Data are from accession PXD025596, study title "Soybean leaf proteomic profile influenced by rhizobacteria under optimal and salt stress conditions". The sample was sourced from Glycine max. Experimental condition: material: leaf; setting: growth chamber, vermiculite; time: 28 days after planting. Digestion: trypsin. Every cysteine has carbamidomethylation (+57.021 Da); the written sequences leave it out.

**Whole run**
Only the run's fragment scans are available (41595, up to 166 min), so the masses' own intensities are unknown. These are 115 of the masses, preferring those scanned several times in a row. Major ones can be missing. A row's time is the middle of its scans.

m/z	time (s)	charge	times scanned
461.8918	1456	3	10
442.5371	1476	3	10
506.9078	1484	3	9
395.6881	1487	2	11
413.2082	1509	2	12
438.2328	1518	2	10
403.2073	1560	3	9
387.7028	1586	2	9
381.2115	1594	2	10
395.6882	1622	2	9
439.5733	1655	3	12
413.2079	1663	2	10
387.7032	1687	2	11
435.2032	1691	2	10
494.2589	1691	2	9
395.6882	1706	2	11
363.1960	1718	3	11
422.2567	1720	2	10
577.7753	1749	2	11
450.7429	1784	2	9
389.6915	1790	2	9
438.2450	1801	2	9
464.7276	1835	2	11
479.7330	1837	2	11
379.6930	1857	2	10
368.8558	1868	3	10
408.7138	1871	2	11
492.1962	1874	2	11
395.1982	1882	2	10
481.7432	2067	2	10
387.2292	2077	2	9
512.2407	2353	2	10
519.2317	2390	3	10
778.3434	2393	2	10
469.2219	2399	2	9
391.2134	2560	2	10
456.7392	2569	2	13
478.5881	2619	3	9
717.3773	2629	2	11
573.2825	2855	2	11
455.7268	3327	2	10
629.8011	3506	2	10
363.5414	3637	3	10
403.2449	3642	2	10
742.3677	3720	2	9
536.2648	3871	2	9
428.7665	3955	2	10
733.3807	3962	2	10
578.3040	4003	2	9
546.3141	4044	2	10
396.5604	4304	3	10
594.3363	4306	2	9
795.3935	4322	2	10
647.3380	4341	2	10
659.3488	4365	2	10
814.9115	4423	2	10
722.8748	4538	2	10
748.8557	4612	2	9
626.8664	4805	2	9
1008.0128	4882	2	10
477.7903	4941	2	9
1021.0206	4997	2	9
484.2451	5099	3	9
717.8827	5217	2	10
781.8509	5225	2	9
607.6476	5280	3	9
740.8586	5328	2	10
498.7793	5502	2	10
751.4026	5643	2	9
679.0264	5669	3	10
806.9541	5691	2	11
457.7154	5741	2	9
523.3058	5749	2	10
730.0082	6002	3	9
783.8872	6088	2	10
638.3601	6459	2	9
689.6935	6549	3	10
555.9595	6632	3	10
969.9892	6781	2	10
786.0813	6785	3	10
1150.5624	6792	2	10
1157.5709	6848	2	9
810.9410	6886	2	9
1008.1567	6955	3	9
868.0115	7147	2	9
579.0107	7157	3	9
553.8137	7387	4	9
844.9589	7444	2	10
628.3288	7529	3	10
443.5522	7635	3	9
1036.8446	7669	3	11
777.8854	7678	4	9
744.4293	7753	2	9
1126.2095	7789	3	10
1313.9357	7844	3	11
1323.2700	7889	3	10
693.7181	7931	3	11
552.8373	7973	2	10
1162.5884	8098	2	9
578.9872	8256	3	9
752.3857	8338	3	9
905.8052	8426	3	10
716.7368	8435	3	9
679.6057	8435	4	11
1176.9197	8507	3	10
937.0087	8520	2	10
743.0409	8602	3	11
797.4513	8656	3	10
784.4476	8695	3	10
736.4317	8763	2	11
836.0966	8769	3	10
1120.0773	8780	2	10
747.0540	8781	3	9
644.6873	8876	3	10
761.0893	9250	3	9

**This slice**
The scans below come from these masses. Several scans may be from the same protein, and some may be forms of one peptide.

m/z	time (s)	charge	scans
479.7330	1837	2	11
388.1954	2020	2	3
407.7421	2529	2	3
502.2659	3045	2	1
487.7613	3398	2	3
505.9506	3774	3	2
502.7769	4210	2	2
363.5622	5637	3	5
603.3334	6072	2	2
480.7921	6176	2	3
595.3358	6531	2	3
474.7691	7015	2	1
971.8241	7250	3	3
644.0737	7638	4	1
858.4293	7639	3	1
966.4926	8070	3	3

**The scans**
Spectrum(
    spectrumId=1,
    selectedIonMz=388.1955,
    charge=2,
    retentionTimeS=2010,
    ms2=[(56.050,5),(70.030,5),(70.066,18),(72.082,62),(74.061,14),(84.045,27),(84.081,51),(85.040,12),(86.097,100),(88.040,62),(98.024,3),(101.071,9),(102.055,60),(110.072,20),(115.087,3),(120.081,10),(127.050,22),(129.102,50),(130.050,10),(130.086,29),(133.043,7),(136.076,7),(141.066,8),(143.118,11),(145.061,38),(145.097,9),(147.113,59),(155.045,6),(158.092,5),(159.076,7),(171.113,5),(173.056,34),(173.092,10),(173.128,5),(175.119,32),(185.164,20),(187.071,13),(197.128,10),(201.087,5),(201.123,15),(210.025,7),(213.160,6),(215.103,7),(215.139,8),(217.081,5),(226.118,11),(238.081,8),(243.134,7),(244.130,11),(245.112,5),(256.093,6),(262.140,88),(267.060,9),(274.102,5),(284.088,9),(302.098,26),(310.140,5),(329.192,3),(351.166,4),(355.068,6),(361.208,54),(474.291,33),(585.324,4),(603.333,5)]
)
Peak annotations: 147.113 -> y1+ +K | 262.140 -> y2+ +D | 361.208 -> y3+ +V | 474.291 -> y4+ +I | 603.333 -> y5+ +E | 173.056 -> b2+ +DG | 302.098 -> b3+ +E | 129.102 -> y1-H2O+ | 130.086 -> y1-NH3+ | 244.130 -> y2-H2O+ | 245.112 -> y2-NH3+ | 585.324 -> y5-H2O+ | 155.045 -> b2-H2O+ | 284.088 -> b3-H2O+ | 88.040 -> a1+ | 145.061 -> a2+ | 274.102 -> a3+ | 159.076 -> internal GE-CO | 185.164 -> internal IV-CO | 187.071 -> internal GE | 213.160 -> internal IV | 215.103 -> internal VD | 215.139 -> internal EI-CO | 243.134 -> internal EI | 72.082 -> imm. V | 84.045 -> imm. E-H2O | 84.081 -> imm. K-NH3 | 86.097 -> imm. L/I | 102.055 -> imm. E
Putative IDs: {"DGEIVDK": "firm, 99%"}
From: Thioredoxin domain-containing protein (LOC100499871, I1MXZ6)

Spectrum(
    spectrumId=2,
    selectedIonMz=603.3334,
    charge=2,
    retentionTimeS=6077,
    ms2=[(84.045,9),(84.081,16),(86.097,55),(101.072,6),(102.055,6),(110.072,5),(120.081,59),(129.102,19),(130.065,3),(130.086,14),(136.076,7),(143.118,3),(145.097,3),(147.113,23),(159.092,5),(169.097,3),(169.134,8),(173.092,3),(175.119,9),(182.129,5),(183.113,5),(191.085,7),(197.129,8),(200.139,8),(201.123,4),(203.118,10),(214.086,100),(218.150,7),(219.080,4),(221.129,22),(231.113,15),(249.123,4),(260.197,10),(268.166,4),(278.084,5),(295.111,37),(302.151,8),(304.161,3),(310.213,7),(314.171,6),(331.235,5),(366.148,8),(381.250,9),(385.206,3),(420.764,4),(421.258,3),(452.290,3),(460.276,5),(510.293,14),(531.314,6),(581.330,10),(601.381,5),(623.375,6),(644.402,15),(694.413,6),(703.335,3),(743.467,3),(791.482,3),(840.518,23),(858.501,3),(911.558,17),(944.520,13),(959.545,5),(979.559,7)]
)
Peak annotations: 147.113 -> y1+ +K | 218.150 -> y2+ +A | 331.235 -> y3+ +I | 460.276 -> y4+ +E | 531.314 -> y5+ +A | 644.402 -> y6+ +L | 743.467 -> y7+ +V | 840.518 -> y8+ +P | 420.764 -> y8++ | 911.558 -> y9+ +A | 295.111 -> b2+ +FM[Oxidation] | 366.148 -> b3+ +A | 129.102 -> y1-H2O+ | 130.086 -> y1-NH3+ | 200.139 -> y2-H2O+ | 201.123 -> y2-NH3+ | 231.113 -> b2-CH4SO+ | 302.151 -> b3-CH4SO+ | 268.166 -> internal APV | 310.213 -> internal PVL | 314.171 -> internal LAE | 381.250 -> internal APVL | 385.206 -> internal AEIA | 510.293 -> internal PVLAE | 623.375 -> internal PVLAEI | 84.045 -> imm. E-H2O | 84.081 -> imm. K-NH3 | 86.097 -> imm. L/I | 102.055 -> imm. E | 120.081 -> imm. F
Putative IDs: {"FM[Oxidation]APVLAEIAK": "firm, 99%"}
From: Thioredoxin domain-containing protein (LOC100499871, I1MXZ6)

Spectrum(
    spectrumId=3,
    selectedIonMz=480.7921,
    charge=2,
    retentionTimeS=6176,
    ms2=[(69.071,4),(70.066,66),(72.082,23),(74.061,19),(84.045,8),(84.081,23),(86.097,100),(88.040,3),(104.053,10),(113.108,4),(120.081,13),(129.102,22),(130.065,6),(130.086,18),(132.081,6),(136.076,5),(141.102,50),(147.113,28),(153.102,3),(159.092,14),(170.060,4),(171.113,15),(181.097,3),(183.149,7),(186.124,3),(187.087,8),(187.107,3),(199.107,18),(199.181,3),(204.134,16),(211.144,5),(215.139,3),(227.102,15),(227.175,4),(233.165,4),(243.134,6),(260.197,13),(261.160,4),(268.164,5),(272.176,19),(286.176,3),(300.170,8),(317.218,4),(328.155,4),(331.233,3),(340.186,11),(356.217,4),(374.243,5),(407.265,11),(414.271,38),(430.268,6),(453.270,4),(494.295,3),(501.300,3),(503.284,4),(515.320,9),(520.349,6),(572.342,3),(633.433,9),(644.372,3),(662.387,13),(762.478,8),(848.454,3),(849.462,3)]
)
Peak annotations: 147.113 -> y1+ +K | 260.197 -> y2+ +L | 407.265 -> y3+ +F | 520.349 -> y4+ +I | 633.433 -> y5+ +L | 317.218 -> y5++ | 762.478 -> y6+ +E | 430.268 -> y7++ +P | 199.107 -> b2+ +TP | 129.102 -> y1-H2O+ | 130.086 -> y1-NH3+ | 181.097 -> b2-H2O+ | 74.061 -> a1+ | 171.113 -> a2+ | 199.181 -> internal LI-CO | 215.139 -> internal EL-CO | 227.102 -> internal PE | 227.175 -> internal LI | 233.165 -> internal IF-CO | 243.134 -> internal EL | 261.160 -> internal IF | 340.186 -> internal PEL | 356.217 -> internal ELI | 374.243 -> internal LIF | 453.270 -> internal PELI | 503.284 -> internal ELIF | 70.066 -> imm. P | 84.045 -> imm. E-H2O | 84.081 -> imm. K-NH3 | 86.097 -> imm. L/I | 120.081 -> imm. F
Putative IDs: {"TPELIFLK": "firm, 99%"}
From: Thioredoxin domain-containing protein (LOC100499871, I1MXZ6)

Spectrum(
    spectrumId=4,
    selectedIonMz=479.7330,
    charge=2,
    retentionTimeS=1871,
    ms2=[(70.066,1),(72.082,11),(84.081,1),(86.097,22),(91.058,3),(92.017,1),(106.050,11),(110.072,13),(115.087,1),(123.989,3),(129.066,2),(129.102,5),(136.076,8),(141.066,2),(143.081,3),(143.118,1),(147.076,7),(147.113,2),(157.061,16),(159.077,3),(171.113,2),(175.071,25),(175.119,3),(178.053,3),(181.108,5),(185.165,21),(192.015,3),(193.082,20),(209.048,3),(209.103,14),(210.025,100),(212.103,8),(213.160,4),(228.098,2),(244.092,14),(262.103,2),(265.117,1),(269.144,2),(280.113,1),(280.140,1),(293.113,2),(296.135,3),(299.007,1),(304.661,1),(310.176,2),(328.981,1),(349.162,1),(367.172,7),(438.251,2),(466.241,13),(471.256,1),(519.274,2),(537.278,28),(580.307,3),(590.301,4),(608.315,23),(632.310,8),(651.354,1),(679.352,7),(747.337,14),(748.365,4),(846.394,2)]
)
Peak annotations: 106.050 -> y1+ +S | 193.082 -> y2+ +S | 280.113 -> y3+ +S | 209.103 -> b2+ +HA | 296.135 -> b3+ +S | 367.172 -> b4+ +A | 466.241 -> b5+ +V | 537.278 -> b6+ +A | 269.144 -> b6++ | 608.315 -> b7+ +A | 304.661 -> b7++ | 679.352 -> b8+ +A | 175.071 -> y2-H2O+ | 262.103 -> y3-H2O+ | 349.162 -> b4-H2O+ | 590.301 -> b7-H2O+ | 181.108 -> a2+ | 651.354 -> a8+ | 115.087 -> internal AA-CO | 141.066 -> internal AS-H2O | 143.081 -> internal AA | 143.118 -> internal AV-CO | 159.077 -> internal AS | 171.113 -> internal AV | 72.082 -> imm. V | 110.072 -> imm. H
Putative IDs: {"HASAVAAASSS": "firm, 99%"}
From: Thioredoxin domain-containing protein (LOC100499871, I1MXZ6)

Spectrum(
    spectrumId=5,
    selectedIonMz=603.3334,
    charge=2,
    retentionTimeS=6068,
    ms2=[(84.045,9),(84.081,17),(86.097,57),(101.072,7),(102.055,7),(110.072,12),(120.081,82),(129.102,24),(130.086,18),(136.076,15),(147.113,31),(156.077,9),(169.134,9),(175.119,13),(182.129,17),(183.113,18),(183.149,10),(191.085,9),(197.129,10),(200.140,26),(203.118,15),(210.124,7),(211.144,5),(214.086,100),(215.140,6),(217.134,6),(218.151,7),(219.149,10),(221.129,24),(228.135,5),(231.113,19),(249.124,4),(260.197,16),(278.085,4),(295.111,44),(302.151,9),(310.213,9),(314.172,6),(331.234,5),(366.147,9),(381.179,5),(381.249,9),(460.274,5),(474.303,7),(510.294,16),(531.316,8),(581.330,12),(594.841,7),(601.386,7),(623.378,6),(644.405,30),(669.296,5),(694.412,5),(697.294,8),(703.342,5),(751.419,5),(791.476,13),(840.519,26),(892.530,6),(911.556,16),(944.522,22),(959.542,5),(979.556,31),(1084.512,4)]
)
The same precursor as scan 2 and at about the same time. Shared peaks include scan 2's y1+, y2+, y3+, y4+, y5+, y6+, y8+ and y9+.
Peak annotations: 147.113 -> y1+ +K | 218.151 -> y2+ +A | 331.234 -> y3+ +I | 460.274 -> y4+ +E | 531.316 -> y5+ +A | 644.405 -> y6+ +L | 840.519 -> y8+ +PV | 911.556 -> y9+ +A | 295.111 -> b2+ +FM[Oxidation] | 366.147 -> b3+ +A | 129.102 -> y1-H2O+ | 130.086 -> y1-NH3+ | 200.140 -> y2-H2O+ | 231.113 -> b2-CH4SO+ | 302.151 -> b3-CH4SO+ | 310.213 -> internal PVL | 314.172 -> internal LAE | 381.249 -> internal APVL | 510.294 -> internal PVLAE | 623.378 -> internal PVLAEI | 84.045 -> imm. E-H2O | 84.081 -> imm. K-NH3 | 86.097 -> imm. L/I | 102.055 -> imm. E | 120.081 -> imm. F
Putative IDs: {"FM[Oxidation]APVLAEIAK": "firm, 99%"}
From: Thioredoxin domain-containing protein (LOC100499871, I1MXZ6)
Probable co-eluting peptide: QVSTFGLSLVR, charge 2, m/z 603.85; its peaks: 175.119 -> y1+ | 228.135 -> b2+ | 474.303 -> y4+ | 791.476 -> y7+ | 892.530 -> y8+ | 979.556 -> y9+

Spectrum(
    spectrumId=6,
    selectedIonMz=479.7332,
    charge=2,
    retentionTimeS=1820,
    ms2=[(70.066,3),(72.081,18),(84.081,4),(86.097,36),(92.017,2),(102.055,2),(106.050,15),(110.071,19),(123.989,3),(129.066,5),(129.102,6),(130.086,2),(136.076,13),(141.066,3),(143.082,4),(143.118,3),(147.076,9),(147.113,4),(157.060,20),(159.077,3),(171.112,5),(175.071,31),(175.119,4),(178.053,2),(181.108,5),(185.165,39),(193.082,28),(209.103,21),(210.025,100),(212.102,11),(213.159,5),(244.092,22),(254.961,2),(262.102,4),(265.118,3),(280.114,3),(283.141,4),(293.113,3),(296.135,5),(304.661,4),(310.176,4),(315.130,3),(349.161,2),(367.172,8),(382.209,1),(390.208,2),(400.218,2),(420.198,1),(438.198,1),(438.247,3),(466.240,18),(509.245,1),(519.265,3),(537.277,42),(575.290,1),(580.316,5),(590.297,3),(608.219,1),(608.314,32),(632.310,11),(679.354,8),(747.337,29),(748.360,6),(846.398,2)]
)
Same precursor as scan 4. The peaks in common include scan 4's b5+, b6+, b7+, b7++, b8+, y1+, y2+ and y3+.
Peak annotations: 106.050 -> y1+ +S | 193.082 -> y2+ +S | 280.114 -> y3+ +S | 209.103 -> b2+ +HA | 296.135 -> b3+ +S | 367.172 -> b4+ +A | 466.240 -> b5+ +V | 537.277 -> b6+ +A | 608.314 -> b7+ +A | 304.661 -> b7++ | 679.354 -> b8+ +A | 175.071 -> y2-H2O+ | 262.102 -> y3-H2O+ | 349.161 -> b4-H2O+ | 519.265 -> b6-H2O+ | 181.108 -> a2+ | 438.247 -> a5+ | 580.316 -> a7+ | 141.066 -> internal AS-H2O | 143.082 -> internal AA | 143.118 -> internal AV-CO | 159.077 -> internal AS | 171.112 -> internal AV | 72.081 -> imm. V | 110.071 -> imm. H
Putative IDs: {"HASAVAAASSS": "firm, 99%"}
From: Thioredoxin domain-containing protein (LOC100499871, I1MXZ6)

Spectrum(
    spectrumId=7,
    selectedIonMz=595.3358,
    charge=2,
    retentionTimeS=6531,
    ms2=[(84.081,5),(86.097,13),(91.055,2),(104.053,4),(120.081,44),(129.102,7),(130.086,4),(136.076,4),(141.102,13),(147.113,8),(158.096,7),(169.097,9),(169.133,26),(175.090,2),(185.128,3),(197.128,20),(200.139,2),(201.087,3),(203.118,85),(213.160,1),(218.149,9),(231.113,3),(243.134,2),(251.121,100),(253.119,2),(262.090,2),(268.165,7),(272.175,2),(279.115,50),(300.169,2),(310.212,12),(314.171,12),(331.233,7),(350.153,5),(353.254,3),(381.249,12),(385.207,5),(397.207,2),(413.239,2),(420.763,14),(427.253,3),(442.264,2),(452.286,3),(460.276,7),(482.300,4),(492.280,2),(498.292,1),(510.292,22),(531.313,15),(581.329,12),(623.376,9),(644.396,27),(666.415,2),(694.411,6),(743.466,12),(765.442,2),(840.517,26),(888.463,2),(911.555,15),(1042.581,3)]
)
Against scan 2, this peptide measures about 16.00 Da lighter. Recurring here: that scan's y3+, y4+, y5+, y6+, y7+, y8+, y8++ and y9+. Moved by the same mass: that scan's b2+ to 279.115, b3+ to 350.153.
Peak annotations: 147.113 -> y1+ +K | 218.149 -> y2+ +A | 331.233 -> y3+ +I | 460.276 -> y4+ +E | 531.313 -> y5+ +A | 644.396 -> y6+ +L | 743.466 -> y7+ +V | 840.517 -> y8+ +P | 420.763 -> y8++ | 911.555 -> y9+ +A | 279.115 -> b2+ +FM | 350.153 -> b3+ +A | 129.102 -> y1-H2O+ | 130.086 -> y1-NH3+ | 200.139 -> y2-H2O+ | 442.264 -> y4-H2O+ | 251.121 -> a2+ | 141.102 -> internal AP-CO | 169.097 -> internal AP | 169.133 -> internal PV-CO | 185.128 -> internal LA | 197.128 -> internal PV | 201.087 -> internal AE | 213.160 -> internal VL | 243.134 -> internal EI | 268.165 -> internal APV | 310.212 -> internal PVL | 314.171 -> internal LAE | 381.249 -> internal APVL | 385.207 -> internal AEIA | 413.239 -> internal VLAE | 427.253 -> internal LAEI | 510.292 -> internal PVLAE | 623.376 -> internal PVLAEI | 84.081 -> imm. K-NH3 | 86.097 -> imm. L/I | 104.053 -> imm. M | 120.081 -> imm. F
Putative IDs: {"FMAPVLAEIAK": "firm, 99%"}
From: Thioredoxin domain-containing protein (LOC100499871, I1MXZ6)

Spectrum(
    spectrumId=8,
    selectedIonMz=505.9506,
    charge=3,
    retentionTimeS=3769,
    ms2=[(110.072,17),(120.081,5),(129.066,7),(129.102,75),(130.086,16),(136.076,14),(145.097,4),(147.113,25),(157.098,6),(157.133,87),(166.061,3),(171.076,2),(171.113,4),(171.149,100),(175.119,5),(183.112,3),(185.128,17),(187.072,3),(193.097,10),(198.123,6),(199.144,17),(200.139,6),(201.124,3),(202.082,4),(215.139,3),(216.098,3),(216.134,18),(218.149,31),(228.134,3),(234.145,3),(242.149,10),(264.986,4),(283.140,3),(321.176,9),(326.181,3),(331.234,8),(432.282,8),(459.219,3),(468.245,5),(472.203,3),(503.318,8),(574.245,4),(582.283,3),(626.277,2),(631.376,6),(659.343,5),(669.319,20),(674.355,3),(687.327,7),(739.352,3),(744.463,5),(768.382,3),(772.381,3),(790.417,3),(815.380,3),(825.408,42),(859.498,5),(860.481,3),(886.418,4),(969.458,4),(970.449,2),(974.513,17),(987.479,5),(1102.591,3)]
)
Peak annotations: 147.113 -> y1+ +K | 218.149 -> y2+ +A | 331.234 -> y3+ +I | 432.282 -> y4+ +T | 503.318 -> y5+ +A | 631.376 -> y6+ +Q | 744.463 -> y7+ +L | 974.513 -> y9+ +DD | 199.144 -> b2+ +VV | 772.381 -> b8+ | 129.102 -> y1-H2O+ | 130.086 -> y1-NH3+ | 200.139 -> y2-H2O+ | 201.124 -> y2-NH3+ | 171.149 -> a2+ | 216.098 -> internal GAS | 228.134 -> internal VGA | 472.203 -> internal DDLQ
Putative IDs: {"VVGASKDDLQATIAK": "firm, 99%"}
From: Thioredoxin domain-containing protein (LOC100499871, I1MXZ6)
Probable co-eluting peptide: AIGVSNFSSK, charge 2, m/z 505.27; its peaks: 185.128 -> b2+ | 234.145 -> y2+ | 242.149 -> b3+ | 321.176 -> y3+ | 468.245 -> y4+ | 582.283 -> y5+ | 669.319 -> y6+ | 768.382 -> y7+ | 825.408 -> y8+

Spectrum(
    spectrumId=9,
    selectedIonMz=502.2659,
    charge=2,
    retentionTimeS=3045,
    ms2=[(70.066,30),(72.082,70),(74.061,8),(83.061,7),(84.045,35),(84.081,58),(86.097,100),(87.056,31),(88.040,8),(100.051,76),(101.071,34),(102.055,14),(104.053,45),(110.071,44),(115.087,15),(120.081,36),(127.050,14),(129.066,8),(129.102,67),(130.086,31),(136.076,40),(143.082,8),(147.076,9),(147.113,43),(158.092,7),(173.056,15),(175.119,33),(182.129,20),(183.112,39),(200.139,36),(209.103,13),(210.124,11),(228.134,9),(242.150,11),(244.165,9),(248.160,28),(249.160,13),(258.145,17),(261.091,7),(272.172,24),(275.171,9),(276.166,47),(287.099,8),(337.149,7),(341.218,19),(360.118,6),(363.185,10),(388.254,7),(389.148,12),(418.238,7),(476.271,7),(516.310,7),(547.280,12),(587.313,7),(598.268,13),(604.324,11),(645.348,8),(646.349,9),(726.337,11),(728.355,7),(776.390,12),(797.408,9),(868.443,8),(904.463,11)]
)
Peak annotations: 147.113 -> y1+ +K | 275.171 -> y2+ +Q | 388.254 -> y3+ +L | 516.310 -> y4+ +Q | 645.348 -> y5+ +E | 776.390 -> y6+ +M | 228.134 -> b2+ +QV | 129.102 -> y1-H2O+ | 130.086 -> y1-NH3+ | 258.145 -> y2-NH3+ | 210.124 -> b2-H2O+ | 598.268 -> b5-H2O+ | 101.071 -> a1+ | 200.139 -> a2+ | 389.148 -> internal MEQ | 72.082 -> imm. V | 84.045 -> imm. E-H2O | 84.081 -> imm. K-NH3 | 86.097 -> imm. L/I | 102.055 -> imm. E | 104.053 -> imm. M
Putative IDs: {"QVMEQLQK": "firm, 99%"}
From: ACT domain-containing protein (LOC100779210, K7KQP0)

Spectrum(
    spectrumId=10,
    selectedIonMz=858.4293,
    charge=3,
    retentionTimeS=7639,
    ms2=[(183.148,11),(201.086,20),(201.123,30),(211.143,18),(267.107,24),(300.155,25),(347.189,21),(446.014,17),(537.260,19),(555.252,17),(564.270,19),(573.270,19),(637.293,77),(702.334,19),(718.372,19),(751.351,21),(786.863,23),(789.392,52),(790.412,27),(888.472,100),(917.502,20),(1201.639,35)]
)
Peak annotations: 347.189 -> y3+ +AEK | 718.372 -> y6+ +EIE | 789.392 -> y7+ +A | 888.472 -> y8+ +V | 267.107 -> b2+ +EH | 702.334 -> b6+ | 537.260 -> b9++ +LEE | 637.293 -> b11++ +AE | 751.351 -> b13++ +ID | 786.863 -> b14++ +A | 564.270 -> b10-NH3++ | 201.086 -> internal EA | 300.155 -> internal IDA
Putative IDs: {"EHGLHQLEEAEIDAIVAEIEAEK": "good, 90%"}
From: a variant or close relative of Proteasome subunit alpha type (LOC100790481, I1MN39)

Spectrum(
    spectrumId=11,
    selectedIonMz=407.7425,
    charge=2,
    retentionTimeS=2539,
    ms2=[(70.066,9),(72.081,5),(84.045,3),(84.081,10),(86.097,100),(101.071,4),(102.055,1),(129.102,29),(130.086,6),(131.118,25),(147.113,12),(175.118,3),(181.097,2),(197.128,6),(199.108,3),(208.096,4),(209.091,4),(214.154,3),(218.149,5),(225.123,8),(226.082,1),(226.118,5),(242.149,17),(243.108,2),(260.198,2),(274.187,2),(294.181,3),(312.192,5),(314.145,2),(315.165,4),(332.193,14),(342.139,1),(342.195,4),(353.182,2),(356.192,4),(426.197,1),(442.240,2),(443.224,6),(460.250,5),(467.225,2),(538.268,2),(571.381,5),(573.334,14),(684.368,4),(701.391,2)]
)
Peak annotations: 147.113 -> y1+ +K | 218.149 -> y2+ +A | 332.193 -> y3+ +N | 460.250 -> y4+ +Q | 573.334 -> y5+ +L | 701.391 -> y6+ +Q | 242.149 -> b2+ +LQ | 129.102 -> y1-H2O+ | 130.086 -> y1-NH3+ | 315.165 -> y3-NH3+ | 442.240 -> y4-H2O+ | 443.224 -> y4-NH3+ | 684.368 -> y6-NH3+ | 225.123 -> b2-NH3+ | 214.154 -> a2+ | 243.108 -> internal QN | 314.145 -> internal QNA | 356.192 -> internal LQN | 84.045 -> imm. Q-NH3 | 84.081 -> imm. K-NH3 | 86.097 -> imm. L/I | 101.071 -> imm. Q
Putative IDs: {"LQLQNAK": "firm, 99%"}
From: Thioredoxin domain-containing protein (LOC100499871, I1MXZ6)

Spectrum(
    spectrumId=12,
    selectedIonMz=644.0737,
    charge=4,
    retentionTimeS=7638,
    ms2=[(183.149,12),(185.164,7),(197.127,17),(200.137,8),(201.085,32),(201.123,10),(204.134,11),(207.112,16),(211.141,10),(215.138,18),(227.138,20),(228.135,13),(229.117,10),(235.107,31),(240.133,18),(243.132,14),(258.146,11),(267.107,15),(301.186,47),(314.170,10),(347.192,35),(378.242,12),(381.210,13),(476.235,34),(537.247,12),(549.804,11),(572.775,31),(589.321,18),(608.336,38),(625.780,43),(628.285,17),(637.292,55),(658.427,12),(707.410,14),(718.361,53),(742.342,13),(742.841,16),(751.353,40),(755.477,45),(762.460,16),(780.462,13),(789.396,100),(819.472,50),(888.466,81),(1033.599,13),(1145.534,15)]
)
The same neutral mass as scan 10, at another charge and at about the same time. Shared peaks include scan 10's b2+, b9++, b11++, b13++, y3+, y6+, y7+ and y8+.
Peak annotations: 347.192 -> y3+ +AEK | 476.235 -> y4+ +E | 589.321 -> y5+ +I | 718.361 -> y6+ +E | 789.396 -> y7+ +A | 888.466 -> y8+ +V | 267.107 -> b2+ +EH | 537.247 -> b9++ | 572.775 -> b10++ +A | 637.292 -> b11++ +E | 751.353 -> b13++ +ID | 258.146 -> y2-H2O+ | 628.285 -> b11-H2O++ | 742.342 -> b13-H2O++ | 742.841 -> b13-NH3++ | 201.085 -> internal EA | 201.123 -> internal ID-CO | 215.138 -> internal LE-CO | 229.117 -> internal ID | 243.132 -> internal LE | 314.170 -> internal AEI
Putative IDs: {"EHGLHQLEEAEIDAIVAEIEAEK": "firm, 99%"}
From: a variant or close relative of Proteasome subunit alpha type (LOC100790481, I1MN39)

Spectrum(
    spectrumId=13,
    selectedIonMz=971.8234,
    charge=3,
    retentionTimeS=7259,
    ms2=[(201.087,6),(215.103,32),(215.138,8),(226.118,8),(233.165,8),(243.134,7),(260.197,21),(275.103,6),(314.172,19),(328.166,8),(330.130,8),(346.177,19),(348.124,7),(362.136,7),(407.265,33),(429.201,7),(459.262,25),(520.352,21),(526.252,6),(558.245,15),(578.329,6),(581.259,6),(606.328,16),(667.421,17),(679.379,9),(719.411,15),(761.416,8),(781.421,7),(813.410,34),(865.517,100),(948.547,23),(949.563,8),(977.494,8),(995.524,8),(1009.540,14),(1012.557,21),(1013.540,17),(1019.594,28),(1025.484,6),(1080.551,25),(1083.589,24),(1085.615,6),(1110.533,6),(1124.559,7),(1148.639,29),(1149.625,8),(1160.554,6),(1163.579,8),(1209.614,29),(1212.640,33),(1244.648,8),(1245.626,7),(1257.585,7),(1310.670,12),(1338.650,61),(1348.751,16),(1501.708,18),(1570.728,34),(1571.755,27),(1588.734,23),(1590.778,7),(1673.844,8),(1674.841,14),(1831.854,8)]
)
Peak annotations: 260.197 -> y2+ +LK | 407.265 -> y3+ +F | 520.352 -> y4+ +L | 667.421 -> y5+ +F | 865.517 -> y7+ +PT | 1012.557 -> y8+ +M[Oxidation] | 1083.589 -> y9+ +A | 1212.640 -> y10+ +E | 215.103 -> b2+ +VD | 314.172 -> b3+ +V | 429.201 -> b4+ +D | 558.245 -> b5+ +E | 813.410 -> b7+ +VR | 1009.540 -> b9+ +PV | 1080.551 -> b10+ +A | 1209.614 -> b11+ +E | 1338.650 -> b12+ +E | 1501.708 -> b13+ +Y | 1588.734 -> b14+ +S | 995.524 -> y8-NH3+ | 1019.594 -> y9-CH4SO+ | 1148.639 -> y10-CH4SO+ | 1348.751 -> y12-CH4SO+ | 1570.728 -> b14-H2O+ | 201.087 -> internal AE | 215.138 -> internal IE-CO | 243.134 -> internal IE | 328.166 -> internal PTF-H2O | 330.130 -> internal DVD | 346.177 -> internal PTF | 348.124 -> internal EAM[Oxidation] | 459.262 -> internal PTFL | 526.252 -> internal PVAEE | 606.328 -> internal PTFLF | 719.411 -> internal PTFLFL
Putative IDs: {"VDVDEVRPVAEEYSIEAM[Oxidation]PTFLFLK": "firm, 99%"}
From: Thioredoxin domain-containing protein (LOC100499871, I1MXZ6)

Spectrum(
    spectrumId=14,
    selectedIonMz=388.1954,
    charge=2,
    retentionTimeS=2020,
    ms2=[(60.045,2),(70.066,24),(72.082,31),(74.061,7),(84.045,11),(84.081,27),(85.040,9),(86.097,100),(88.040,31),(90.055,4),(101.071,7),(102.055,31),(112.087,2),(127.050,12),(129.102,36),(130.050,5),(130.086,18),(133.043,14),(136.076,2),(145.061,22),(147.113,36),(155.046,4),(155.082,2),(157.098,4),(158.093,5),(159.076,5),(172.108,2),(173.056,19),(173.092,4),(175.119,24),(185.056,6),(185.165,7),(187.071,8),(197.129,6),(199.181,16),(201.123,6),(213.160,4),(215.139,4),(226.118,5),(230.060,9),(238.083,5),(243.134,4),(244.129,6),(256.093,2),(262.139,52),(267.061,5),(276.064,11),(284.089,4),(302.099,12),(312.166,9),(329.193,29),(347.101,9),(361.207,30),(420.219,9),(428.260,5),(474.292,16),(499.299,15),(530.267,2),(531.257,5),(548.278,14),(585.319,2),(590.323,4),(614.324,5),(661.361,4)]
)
Same precursor as scan 1 and at about the same time. The peaks in common include scan 1's b2+, b3+, y1+, y2+, y3+ and y4+.
Peak annotations: 147.113 -> y1+ +K | 262.139 -> y2+ +D | 361.207 -> y3+ +V | 474.292 -> y4+ +I | 173.056 -> b2+ +DG | 302.099 -> b3+ +E | 129.102 -> y1-H2O+ | 130.086 -> y1-NH3+ | 244.129 -> y2-H2O+ | 585.319 -> y5-H2O+ | 155.046 -> b2-H2O+ | 284.089 -> b3-H2O+ | 88.040 -> a1+ | 145.061 -> a2+ | 159.076 -> internal GE-CO | 185.165 -> internal IV-CO | 187.071 -> internal GE | 213.160 -> internal IV | 215.139 -> internal EI-CO | 243.134 -> internal EI | 72.082 -> imm. V | 84.045 -> imm. E-H2O | 84.081 -> imm. K-NH3 | 86.097 -> imm. L/I | 102.055 -> imm. E
Putative IDs: {"DGEIVDK": "firm, 98%"}
From: Thioredoxin domain-containing protein (LOC100499871, I1MXZ6)

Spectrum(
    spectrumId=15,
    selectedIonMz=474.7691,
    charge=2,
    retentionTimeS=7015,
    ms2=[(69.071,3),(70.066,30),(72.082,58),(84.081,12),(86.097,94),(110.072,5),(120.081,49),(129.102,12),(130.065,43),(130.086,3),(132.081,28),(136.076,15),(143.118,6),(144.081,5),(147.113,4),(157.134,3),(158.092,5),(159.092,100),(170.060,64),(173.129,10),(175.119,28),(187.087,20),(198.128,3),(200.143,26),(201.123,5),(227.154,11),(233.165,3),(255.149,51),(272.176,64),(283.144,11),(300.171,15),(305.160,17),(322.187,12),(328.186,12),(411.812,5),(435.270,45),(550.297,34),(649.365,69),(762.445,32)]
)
Peak annotations: 175.119 -> y1+ +R | 322.187 -> y2+ +F | 435.270 -> y3+ +I | 550.297 -> y4+ +D | 649.365 -> y5+ +V | 762.445 -> y6+ +L | 300.171 -> b2+ +WL | 158.092 -> y1-NH3+ | 305.160 -> y2-NH3+ | 272.176 -> a2+ | 328.186 -> internal LVD | 72.082 -> imm. V | 86.097 -> imm. L/I | 120.081 -> imm. F | 159.092 -> imm. W
Putative IDs: {"WLVDIFR": "firm, 99%"}
From: ACT domain-containing protein (LOC100779210, K7KQP0)

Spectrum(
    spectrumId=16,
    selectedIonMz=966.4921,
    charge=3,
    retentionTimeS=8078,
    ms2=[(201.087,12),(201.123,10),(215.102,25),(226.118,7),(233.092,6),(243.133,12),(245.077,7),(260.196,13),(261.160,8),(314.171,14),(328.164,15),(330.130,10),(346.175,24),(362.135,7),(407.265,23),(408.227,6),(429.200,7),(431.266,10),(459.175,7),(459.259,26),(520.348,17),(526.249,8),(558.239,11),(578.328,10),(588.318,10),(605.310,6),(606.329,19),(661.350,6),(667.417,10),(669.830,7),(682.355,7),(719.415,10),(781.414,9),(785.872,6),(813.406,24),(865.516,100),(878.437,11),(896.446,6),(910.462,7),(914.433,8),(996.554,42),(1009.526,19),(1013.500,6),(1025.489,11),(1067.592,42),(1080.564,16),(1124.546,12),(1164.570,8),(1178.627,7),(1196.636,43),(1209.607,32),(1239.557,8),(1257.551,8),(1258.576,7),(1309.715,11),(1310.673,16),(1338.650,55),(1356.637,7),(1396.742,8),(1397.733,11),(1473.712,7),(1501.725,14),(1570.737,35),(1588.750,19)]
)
Compared with scan 13, this peptide measures about 15.99 Da lighter. Recurring here: scan 13's b12+, b13+, b14+, y2+, y3+, y4+, y5+ and y7+. Moved by the same mass: that scan's y8+ to 996.554, y9+ to 1067.592, y10+ to 1196.636.
Peak annotations: 260.196 -> y2+ +LK | 407.265 -> y3+ +F | 520.348 -> y4+ +L | 667.417 -> y5+ +F | 865.516 -> y7+ +PT | 996.554 -> y8+ +M | 1067.592 -> y9+ +A | 1196.636 -> y10+ +E | 1309.715 -> y11+ +I | 1396.742 -> y12+ +S | 215.102 -> b2+ +VD | 314.171 -> b3+ +V | 429.200 -> b4+ +D | 558.239 -> b5+ +E | 813.406 -> b7+ +VR | 910.462 -> b8+ +P | 1009.526 -> b9+ +V | 1080.564 -> b10+ +A | 1209.607 -> b11+ +E | 605.310 -> b11++ | 1338.650 -> b12+ +E | 669.830 -> b12++ | 1501.725 -> b13+ +Y | 1588.750 -> b14+ +S | 1178.627 -> y10-H2O+ | 1570.737 -> b14-H2O+ | 785.872 -> b14-H2O++ | 1473.712 -> a13+ | 201.087 -> internal AE | 201.123 -> internal SI | 243.133 -> internal IE | 245.077 -> internal DE | 261.160 -> internal FL | 328.164 -> internal PTF-H2O | 330.130 -> internal DVD | 346.175 -> internal PTF | 408.227 -> internal FLF | 459.175 -> internal DVDE | 459.259 -> internal PTFL | 526.249 -> internal PVAEE | 606.329 -> internal PTFLF | 719.415 -> internal PTFLFL
Putative IDs: {"VDVDEVRPVAEEYSIEAMPTFLFLK": "firm, 99%"}
From: Thioredoxin domain-containing protein (LOC100499871, I1MXZ6)

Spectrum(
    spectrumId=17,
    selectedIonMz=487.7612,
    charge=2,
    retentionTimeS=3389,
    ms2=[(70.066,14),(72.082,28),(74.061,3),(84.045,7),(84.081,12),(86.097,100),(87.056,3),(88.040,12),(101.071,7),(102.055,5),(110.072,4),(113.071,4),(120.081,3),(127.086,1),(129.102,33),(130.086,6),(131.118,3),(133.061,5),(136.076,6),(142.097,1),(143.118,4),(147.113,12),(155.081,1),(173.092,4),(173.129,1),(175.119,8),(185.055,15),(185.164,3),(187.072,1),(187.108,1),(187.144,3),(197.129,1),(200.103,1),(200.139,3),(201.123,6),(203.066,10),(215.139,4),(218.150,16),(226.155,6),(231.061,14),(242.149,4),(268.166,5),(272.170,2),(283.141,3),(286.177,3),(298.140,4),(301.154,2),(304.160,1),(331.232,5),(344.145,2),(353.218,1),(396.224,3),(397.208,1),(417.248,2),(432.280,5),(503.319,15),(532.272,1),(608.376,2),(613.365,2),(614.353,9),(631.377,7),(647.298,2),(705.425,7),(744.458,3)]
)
Against scan 8, the neutral mass is about 541.32 Da lighter. The peaks in common include that scan's y1+, y2+, y3+, y4+, y5+, y6+ and y7+. Moved by the same mass: scan 8's b8+ to 231.061 (b2+ here).
Peak annotations: 147.113 -> y1+ +K | 218.150 -> y2+ +A | 331.232 -> y3+ +I | 432.280 -> y4+ +T | 503.319 -> y5+ +A | 631.377 -> y6+ +Q | 744.458 -> y7+ +L | 231.061 -> b2+ +DD | 344.145 -> b3+ +L | 129.102 -> y1-H2O+ | 130.086 -> y1-NH3+ | 200.139 -> y2-H2O+ | 201.123 -> y2-NH3+ | 613.365 -> y6-H2O+ | 614.353 -> y6-NH3+ | 88.040 -> a1+ | 203.066 -> a2+ | 155.081 -> internal AT-H2O | 173.092 -> internal AT | 187.144 -> internal TI-CO | 197.129 -> internal TI-H2O | 200.103 -> internal QA | 215.139 -> internal TI | 242.149 -> internal LQ | 268.166 -> internal ATI-H2O | 286.177 -> internal ATI | 74.061 -> imm. T | 84.045 -> imm. Q-NH3 | 84.081 -> imm. K-NH3 | 86.097 -> imm. L/I | 101.071 -> imm. Q
Putative IDs: {"DDLQATIAK": "firm, 99%"}
From: Thioredoxin domain-containing protein (LOC100499871, I1MXZ6)

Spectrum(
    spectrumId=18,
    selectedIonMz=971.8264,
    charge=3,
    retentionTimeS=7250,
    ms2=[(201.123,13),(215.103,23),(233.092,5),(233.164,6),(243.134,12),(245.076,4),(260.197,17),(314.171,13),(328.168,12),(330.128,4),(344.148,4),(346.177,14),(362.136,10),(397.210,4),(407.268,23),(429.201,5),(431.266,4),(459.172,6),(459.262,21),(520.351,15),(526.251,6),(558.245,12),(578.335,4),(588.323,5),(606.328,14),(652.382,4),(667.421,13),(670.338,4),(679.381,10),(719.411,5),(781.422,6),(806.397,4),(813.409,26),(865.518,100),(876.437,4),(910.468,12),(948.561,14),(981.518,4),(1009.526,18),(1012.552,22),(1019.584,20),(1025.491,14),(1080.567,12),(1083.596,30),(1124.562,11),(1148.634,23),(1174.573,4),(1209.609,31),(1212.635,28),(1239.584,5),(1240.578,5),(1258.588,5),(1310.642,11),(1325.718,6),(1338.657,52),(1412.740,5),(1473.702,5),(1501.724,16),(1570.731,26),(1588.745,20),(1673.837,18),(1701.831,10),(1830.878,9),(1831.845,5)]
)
The same precursor as scan 13 and at about the same time. Recurring here: that scan's y2+, y3+, y4+, y5+, y7+, y8+, y9+ and y10+.
Peak annotations: 260.197 -> y2+ +LK | 407.268 -> y3+ +F | 520.351 -> y4+ +L | 667.421 -> y5+ +F | 865.518 -> y7+ +PT | 1012.552 -> y8+ +M[Oxidation] | 1083.596 -> y9+ +A | 1212.635 -> y10+ +E | 1325.718 -> y11+ +I | 1412.740 -> y12+ +S | 215.103 -> b2+ +VD | 314.171 -> b3+ +V | 429.201 -> b4+ +D | 558.245 -> b5+ +E | 813.409 -> b7+ +VR | 910.468 -> b8+ +P | 1009.526 -> b9+ +V | 1080.567 -> b10+ +A | 1209.609 -> b11+ +E | 1338.657 -> b12+ +E | 1501.724 -> b13+ +Y | 1588.745 -> b14+ +S | 1701.831 -> b15+ +I | 1830.878 -> b16+ +E | 948.561 -> y8-CH4SO+ | 1148.634 -> y10-CH4SO+ | 1570.731 -> b14-H2O+ | 1673.837 -> a15+ | 201.123 -> internal SI | 243.134 -> internal IE | 245.076 -> internal DE | 328.168 -> internal PTF-H2O | 330.128 -> internal DVD | 344.148 -> internal VDE | 346.177 -> internal PTF | 397.210 -> internal PVAE | 459.172 -> internal DVDE | 459.262 -> internal PTFL | 526.251 -> internal PVAEE | 606.328 -> internal PTFLF | 719.411 -> internal PTFLFL
Putative IDs: {"VDVDEVRPVAEEYSIEAM[Oxidation]PTFLFLK": "firm, 99%"}
From: Thioredoxin domain-containing protein (LOC100499871, I1MXZ6)

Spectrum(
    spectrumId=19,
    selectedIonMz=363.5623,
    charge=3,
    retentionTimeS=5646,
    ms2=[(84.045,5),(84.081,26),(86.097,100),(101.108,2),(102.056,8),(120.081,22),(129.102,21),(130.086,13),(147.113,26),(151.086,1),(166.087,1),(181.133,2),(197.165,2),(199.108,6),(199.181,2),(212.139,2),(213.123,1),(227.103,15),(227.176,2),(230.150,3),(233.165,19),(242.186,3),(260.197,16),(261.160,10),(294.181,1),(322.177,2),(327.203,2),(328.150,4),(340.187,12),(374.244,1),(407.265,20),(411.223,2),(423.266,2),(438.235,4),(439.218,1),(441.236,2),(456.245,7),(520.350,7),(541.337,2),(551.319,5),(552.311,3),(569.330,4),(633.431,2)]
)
Compared with scan 3, the neutral mass is about 128.10 Da heavier. The peaks in common include that scan's y1+, y2+, y3+, y4+ and y5+. Moved by the same mass: scan 3's b2+ to 327.203 (b3+ here).
Peak annotations: 147.113 -> y1+ +K | 260.197 -> y2+ +L | 407.265 -> y3+ +F | 520.350 -> y4+ +I | 633.431 -> y5+ +L | 230.150 -> b2+ +KT | 327.203 -> b3+ +P | 456.245 -> b4+ +E | 569.330 -> b5+ +L | 129.102 -> y1-H2O+ | 130.086 -> y1-NH3+ | 242.186 -> y2-H2O+ | 212.139 -> b2-H2O+ | 213.123 -> b2-NH3+ | 438.235 -> b4-H2O+ | 439.218 -> b4-NH3+ | 551.319 -> b5-H2O+ | 101.108 -> a1+ | 541.337 -> a5+ | 199.108 -> internal TP | 199.181 -> internal LI-CO | 227.103 -> internal PE | 227.176 -> internal LI | 233.165 -> internal IF-CO | 261.160 -> internal IF | 322.177 -> internal PEL-H2O | 328.150 -> internal TPE | 340.187 -> internal PEL | 374.244 -> internal LIF | 441.236 -> internal TPEL | 84.045 -> imm. E-H2O | 84.081 -> imm. K-NH3 | 86.097 -> imm. L/I | 102.056 -> imm. E | 120.081 -> imm. F
Putative IDs: {"KTPELIFLK": "firm, 99%"}
From: Thioredoxin domain-containing protein (LOC100499871, I1MXZ6)

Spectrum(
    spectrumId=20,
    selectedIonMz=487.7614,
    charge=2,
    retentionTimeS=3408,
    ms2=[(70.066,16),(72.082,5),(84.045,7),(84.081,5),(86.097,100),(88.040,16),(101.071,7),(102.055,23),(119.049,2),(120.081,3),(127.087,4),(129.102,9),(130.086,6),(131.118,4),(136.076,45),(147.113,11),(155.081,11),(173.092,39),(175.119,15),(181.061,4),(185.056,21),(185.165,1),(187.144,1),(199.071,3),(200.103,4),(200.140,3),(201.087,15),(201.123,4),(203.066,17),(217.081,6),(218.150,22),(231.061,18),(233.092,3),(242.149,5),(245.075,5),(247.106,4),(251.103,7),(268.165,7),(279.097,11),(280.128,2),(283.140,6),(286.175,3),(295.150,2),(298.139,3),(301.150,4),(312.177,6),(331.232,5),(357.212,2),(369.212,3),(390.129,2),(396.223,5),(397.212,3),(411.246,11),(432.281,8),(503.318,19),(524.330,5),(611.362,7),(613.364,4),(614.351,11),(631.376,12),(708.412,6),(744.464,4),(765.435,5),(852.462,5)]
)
The same precursor as scan 17 and at about the same time. Recurring here: scan 17's b2+, y1+, y2+, y3+, y4+, y5+, y6+ and y7+.
Peak annotations: 147.113 -> y1+ +K | 218.150 -> y2+ +A | 331.232 -> y3+ +I | 432.281 -> y4+ +T | 503.318 -> y5+ +A | 631.376 -> y6+ +Q | 744.464 -> y7+ +L | 231.061 -> b2+ +DD | 129.102 -> y1-H2O+ | 130.086 -> y1-NH3+ | 200.140 -> y2-H2O+ | 201.123 -> y2-NH3+ | 613.364 -> y6-H2O+ | 614.351 -> y6-NH3+ | 88.040 -> a1+ | 203.066 -> a2+ | 155.081 -> internal AT-H2O | 173.092 -> internal AT | 200.103 -> internal QA | 242.149 -> internal LQ | 268.165 -> internal ATI-H2O | 283.140 -> internal QAT-H2O | 286.175 -> internal ATI | 301.150 -> internal QAT | 357.212 -> internal ATIA | 84.045 -> imm. Q-NH3 | 84.081 -> imm. K-NH3 | 86.097 -> imm. L/I | 101.071 -> imm. Q
Putative IDs: {"DDLQATIAK": "firm, 99%"}
From: Thioredoxin domain-containing protein (LOC100499871, I1MXZ6)
Probable co-eluting peptide: AEYDESGPSIVHR, charge 3, m/z 487.23; its peaks: 175.119 -> y1+ | 201.087 -> b2+ | 312.177 -> y2+ | 411.246 -> y3+ | 524.330 -> y4+ | 611.362 -> y5+ | 708.412 -> y6+ | 765.435 -> y7+ | 852.462 -> y8+

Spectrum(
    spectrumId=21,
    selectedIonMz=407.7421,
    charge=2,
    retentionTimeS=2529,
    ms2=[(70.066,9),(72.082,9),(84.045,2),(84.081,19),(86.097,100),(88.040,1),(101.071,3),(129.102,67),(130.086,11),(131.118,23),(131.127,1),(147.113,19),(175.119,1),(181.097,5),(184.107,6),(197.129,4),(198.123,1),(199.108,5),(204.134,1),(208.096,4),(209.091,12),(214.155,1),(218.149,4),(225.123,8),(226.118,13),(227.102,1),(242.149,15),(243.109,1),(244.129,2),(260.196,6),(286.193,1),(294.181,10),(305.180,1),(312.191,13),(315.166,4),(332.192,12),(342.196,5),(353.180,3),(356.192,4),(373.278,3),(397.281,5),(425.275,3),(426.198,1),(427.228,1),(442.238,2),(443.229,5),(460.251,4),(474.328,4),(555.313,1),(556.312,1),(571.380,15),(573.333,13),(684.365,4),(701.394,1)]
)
Same precursor as scan 11 and at about the same time. Recurring here: scan 11's b2+, y1+, y2+, y3+, y4+, y5+ and y6+.
Peak annotations: 147.113 -> y1+ +K | 218.149 -> y2+ +A | 332.192 -> y3+ +N | 460.251 -> y4+ +Q | 573.333 -> y5+ +L | 701.394 -> y6+ +Q | 242.149 -> b2+ +LQ | 129.102 -> y1-H2O+ | 130.086 -> y1-NH3+ | 315.166 -> y3-NH3+ | 442.238 -> y4-H2O+ | 443.229 -> y4-NH3+ | 556.312 -> y5-NH3+ | 684.365 -> y6-NH3+ | 225.123 -> b2-NH3+ | 214.155 -> a2+ | 243.109 -> internal QN | 356.192 -> internal LQN | 427.228 -> internal LQNA | 84.045 -> imm. Q-NH3 | 84.081 -> imm. K-NH3 | 86.097 -> imm. L/I | 101.071 -> imm. Q
Putative IDs: {"LQLQNAK": "firm, 99%"}
From: Thioredoxin domain-containing protein (LOC100499871, I1MXZ6)

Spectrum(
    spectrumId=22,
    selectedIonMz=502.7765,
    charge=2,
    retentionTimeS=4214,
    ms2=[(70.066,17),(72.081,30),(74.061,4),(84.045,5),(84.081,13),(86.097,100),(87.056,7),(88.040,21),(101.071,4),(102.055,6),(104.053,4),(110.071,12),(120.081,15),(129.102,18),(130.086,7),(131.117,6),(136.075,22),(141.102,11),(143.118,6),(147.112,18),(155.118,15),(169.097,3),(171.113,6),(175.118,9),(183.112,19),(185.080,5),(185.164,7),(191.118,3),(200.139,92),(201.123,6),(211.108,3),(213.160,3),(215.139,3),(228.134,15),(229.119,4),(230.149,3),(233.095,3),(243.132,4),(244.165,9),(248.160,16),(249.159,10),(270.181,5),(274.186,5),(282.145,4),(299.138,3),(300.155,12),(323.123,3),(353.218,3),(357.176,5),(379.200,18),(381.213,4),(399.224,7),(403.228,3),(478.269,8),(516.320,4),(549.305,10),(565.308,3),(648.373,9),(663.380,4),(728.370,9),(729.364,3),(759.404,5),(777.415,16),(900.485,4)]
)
Peak annotations: 147.112 -> y1+ +K | 248.160 -> y2+ +T | 379.200 -> y3+ +M | 478.269 -> y4+ +V | 549.305 -> y5+ +A | 648.373 -> y6+ +V | 777.415 -> y7+ +E | 228.134 -> b2+ +NI | 357.176 -> b3+ +E | 129.102 -> y1-H2O+ | 130.086 -> y1-NH3+ | 230.149 -> y2-H2O+ | 759.404 -> y7-H2O+ | 211.108 -> b2-NH3+ | 87.056 -> a1+ | 200.139 -> a2+ | 143.118 -> internal VA-CO | 171.113 -> internal VA | 201.123 -> internal EV-CO | 215.139 -> internal IE-CO | 229.119 -> internal EV | 233.095 -> internal MT | 243.132 -> internal IE | 270.181 -> internal VAV | 282.145 -> internal EVA-H2O | 300.155 -> internal EVA | 399.224 -> internal EVAV | 72.081 -> imm. V | 74.061 -> imm. T | 84.045 -> imm. E-H2O | 84.081 -> imm. K-NH3 | 86.097 -> imm. L/I | 102.055 -> imm. E | 104.053 -> imm. M
Putative IDs: {"NIEVAVMTK": "firm, 99%"}
From: Proteasome subunit alpha type (LOC100790481, I1MN39)

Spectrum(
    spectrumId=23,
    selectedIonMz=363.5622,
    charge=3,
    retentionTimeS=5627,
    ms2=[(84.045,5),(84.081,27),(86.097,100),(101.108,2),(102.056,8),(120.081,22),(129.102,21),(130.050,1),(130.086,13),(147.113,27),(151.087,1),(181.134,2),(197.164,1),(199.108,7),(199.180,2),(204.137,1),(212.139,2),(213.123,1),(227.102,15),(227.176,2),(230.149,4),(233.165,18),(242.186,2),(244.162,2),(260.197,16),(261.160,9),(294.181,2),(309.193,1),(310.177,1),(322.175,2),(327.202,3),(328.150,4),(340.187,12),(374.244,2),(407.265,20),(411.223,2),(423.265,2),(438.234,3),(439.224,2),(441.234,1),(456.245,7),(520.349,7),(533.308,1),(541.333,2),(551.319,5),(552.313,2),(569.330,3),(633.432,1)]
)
Same precursor as scan 19 and at about the same time. The peaks in common include that scan's b3+, b4+, b5+, y1+, y2+, y3+, y4+ and y5+.
Peak annotations: 147.113 -> y1+ +K | 260.197 -> y2+ +L | 407.265 -> y3+ +F | 204.137 -> y3++ | 520.349 -> y4+ +I | 633.432 -> y5+ +L | 230.149 -> b2+ +KT | 327.202 -> b3+ +P | 456.245 -> b4+ +E | 569.330 -> b5+ +L | 129.102 -> y1-H2O+ | 130.086 -> y1-NH3+ | 242.186 -> y2-H2O+ | 212.139 -> b2-H2O+ | 213.123 -> b2-NH3+ | 309.193 -> b3-H2O+ | 310.177 -> b3-NH3+ | 438.234 -> b4-H2O+ | 551.319 -> b5-H2O+ | 101.108 -> a1+ | 541.333 -> a5+ | 199.108 -> internal TP | 199.180 -> internal LI-CO | 227.102 -> internal PE | 227.176 -> internal LI | 233.165 -> internal IF-CO | 261.160 -> internal IF | 322.175 -> internal PEL-H2O | 328.150 -> internal TPE | 340.187 -> internal PEL | 374.244 -> internal LIF | 441.234 -> internal TPEL | 84.045 -> imm. E-H2O | 84.081 -> imm. K-NH3 | 86.097 -> imm. L/I | 102.056 -> imm. E | 120.081 -> imm. F
Putative IDs: {"KTPELIFLK": "firm, 99%"}
From: Thioredoxin domain-containing protein (LOC100499871, I1MXZ6)

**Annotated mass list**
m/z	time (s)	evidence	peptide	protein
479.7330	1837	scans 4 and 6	HASAVAAASSS	Thioredoxin domain-containing protein (I1MXZ6)
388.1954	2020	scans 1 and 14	DGEIVDK	Thioredoxin domain-containing protein (I1MXZ6)
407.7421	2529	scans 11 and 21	LQLQNAK	Thioredoxin domain-containing protein (I1MXZ6)
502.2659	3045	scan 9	QVMEQLQK	ACT domain-containing protein (K7KQP0)
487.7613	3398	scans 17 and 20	DDLQATIAK	Thioredoxin domain-containing protein (I1MXZ6)
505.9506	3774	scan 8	VVGASKDDLQATIAK	Thioredoxin domain-containing protein (I1MXZ6)
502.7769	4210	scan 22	NIEVAVMTK	Proteasome subunit alpha type (I1MN39)
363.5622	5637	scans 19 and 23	KTPELIFLK	Thioredoxin domain-containing protein (I1MXZ6)
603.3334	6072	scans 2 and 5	FM[Oxidation]APVLAEIAK	Thioredoxin domain-containing protein (I1MXZ6)
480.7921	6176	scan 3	TPELIFLK	Thioredoxin domain-containing protein (I1MXZ6)
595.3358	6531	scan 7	FMAPVLAEIAK	Thioredoxin domain-containing protein (I1MXZ6)
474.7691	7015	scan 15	WLVDIFR	ACT domain-containing protein (K7KQP0)
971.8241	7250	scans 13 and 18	VDVDEVRPVAEEYSIEAM[Oxidation]PTFLFLK	Thioredoxin domain-containing protein (I1MXZ6)
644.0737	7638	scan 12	EHGLHQLEEAEIDAIVAEIEAEK	a variant or close relative of Proteasome subunit alpha type (I1MN39)
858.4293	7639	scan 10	EHGLHQLEEAEIDAIVAEIEAEK	a variant or close relative of Proteasome subunit alpha type (I1MN39)
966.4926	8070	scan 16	VDVDEVRPVAEEYSIEAMPTFLFLK	Thioredoxin domain-containing protein (I1MXZ6)

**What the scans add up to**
- Scans 1, 2, 3, 4, 5, 6, 7, 8, 11, 13, 14, 16, 17, 18, 19, 20, 21 and 23: 9 peptides of Thioredoxin domain-containing protein (LOC100499871, I1MXZ6). These scans cover residues 20-26 and 46-123 of its 123 residues.
- Scans 9 and 15: 2 peptides of ACT domain-containing protein (LOC100779210, K7KQP0). These scans cover residues 128-135 and 172-178 of its 476 residues.
- Scans 10, 12 and 22: 2 peptides of Proteasome subunit alpha type (LOC100790481, I1MN39) or of its close relatives.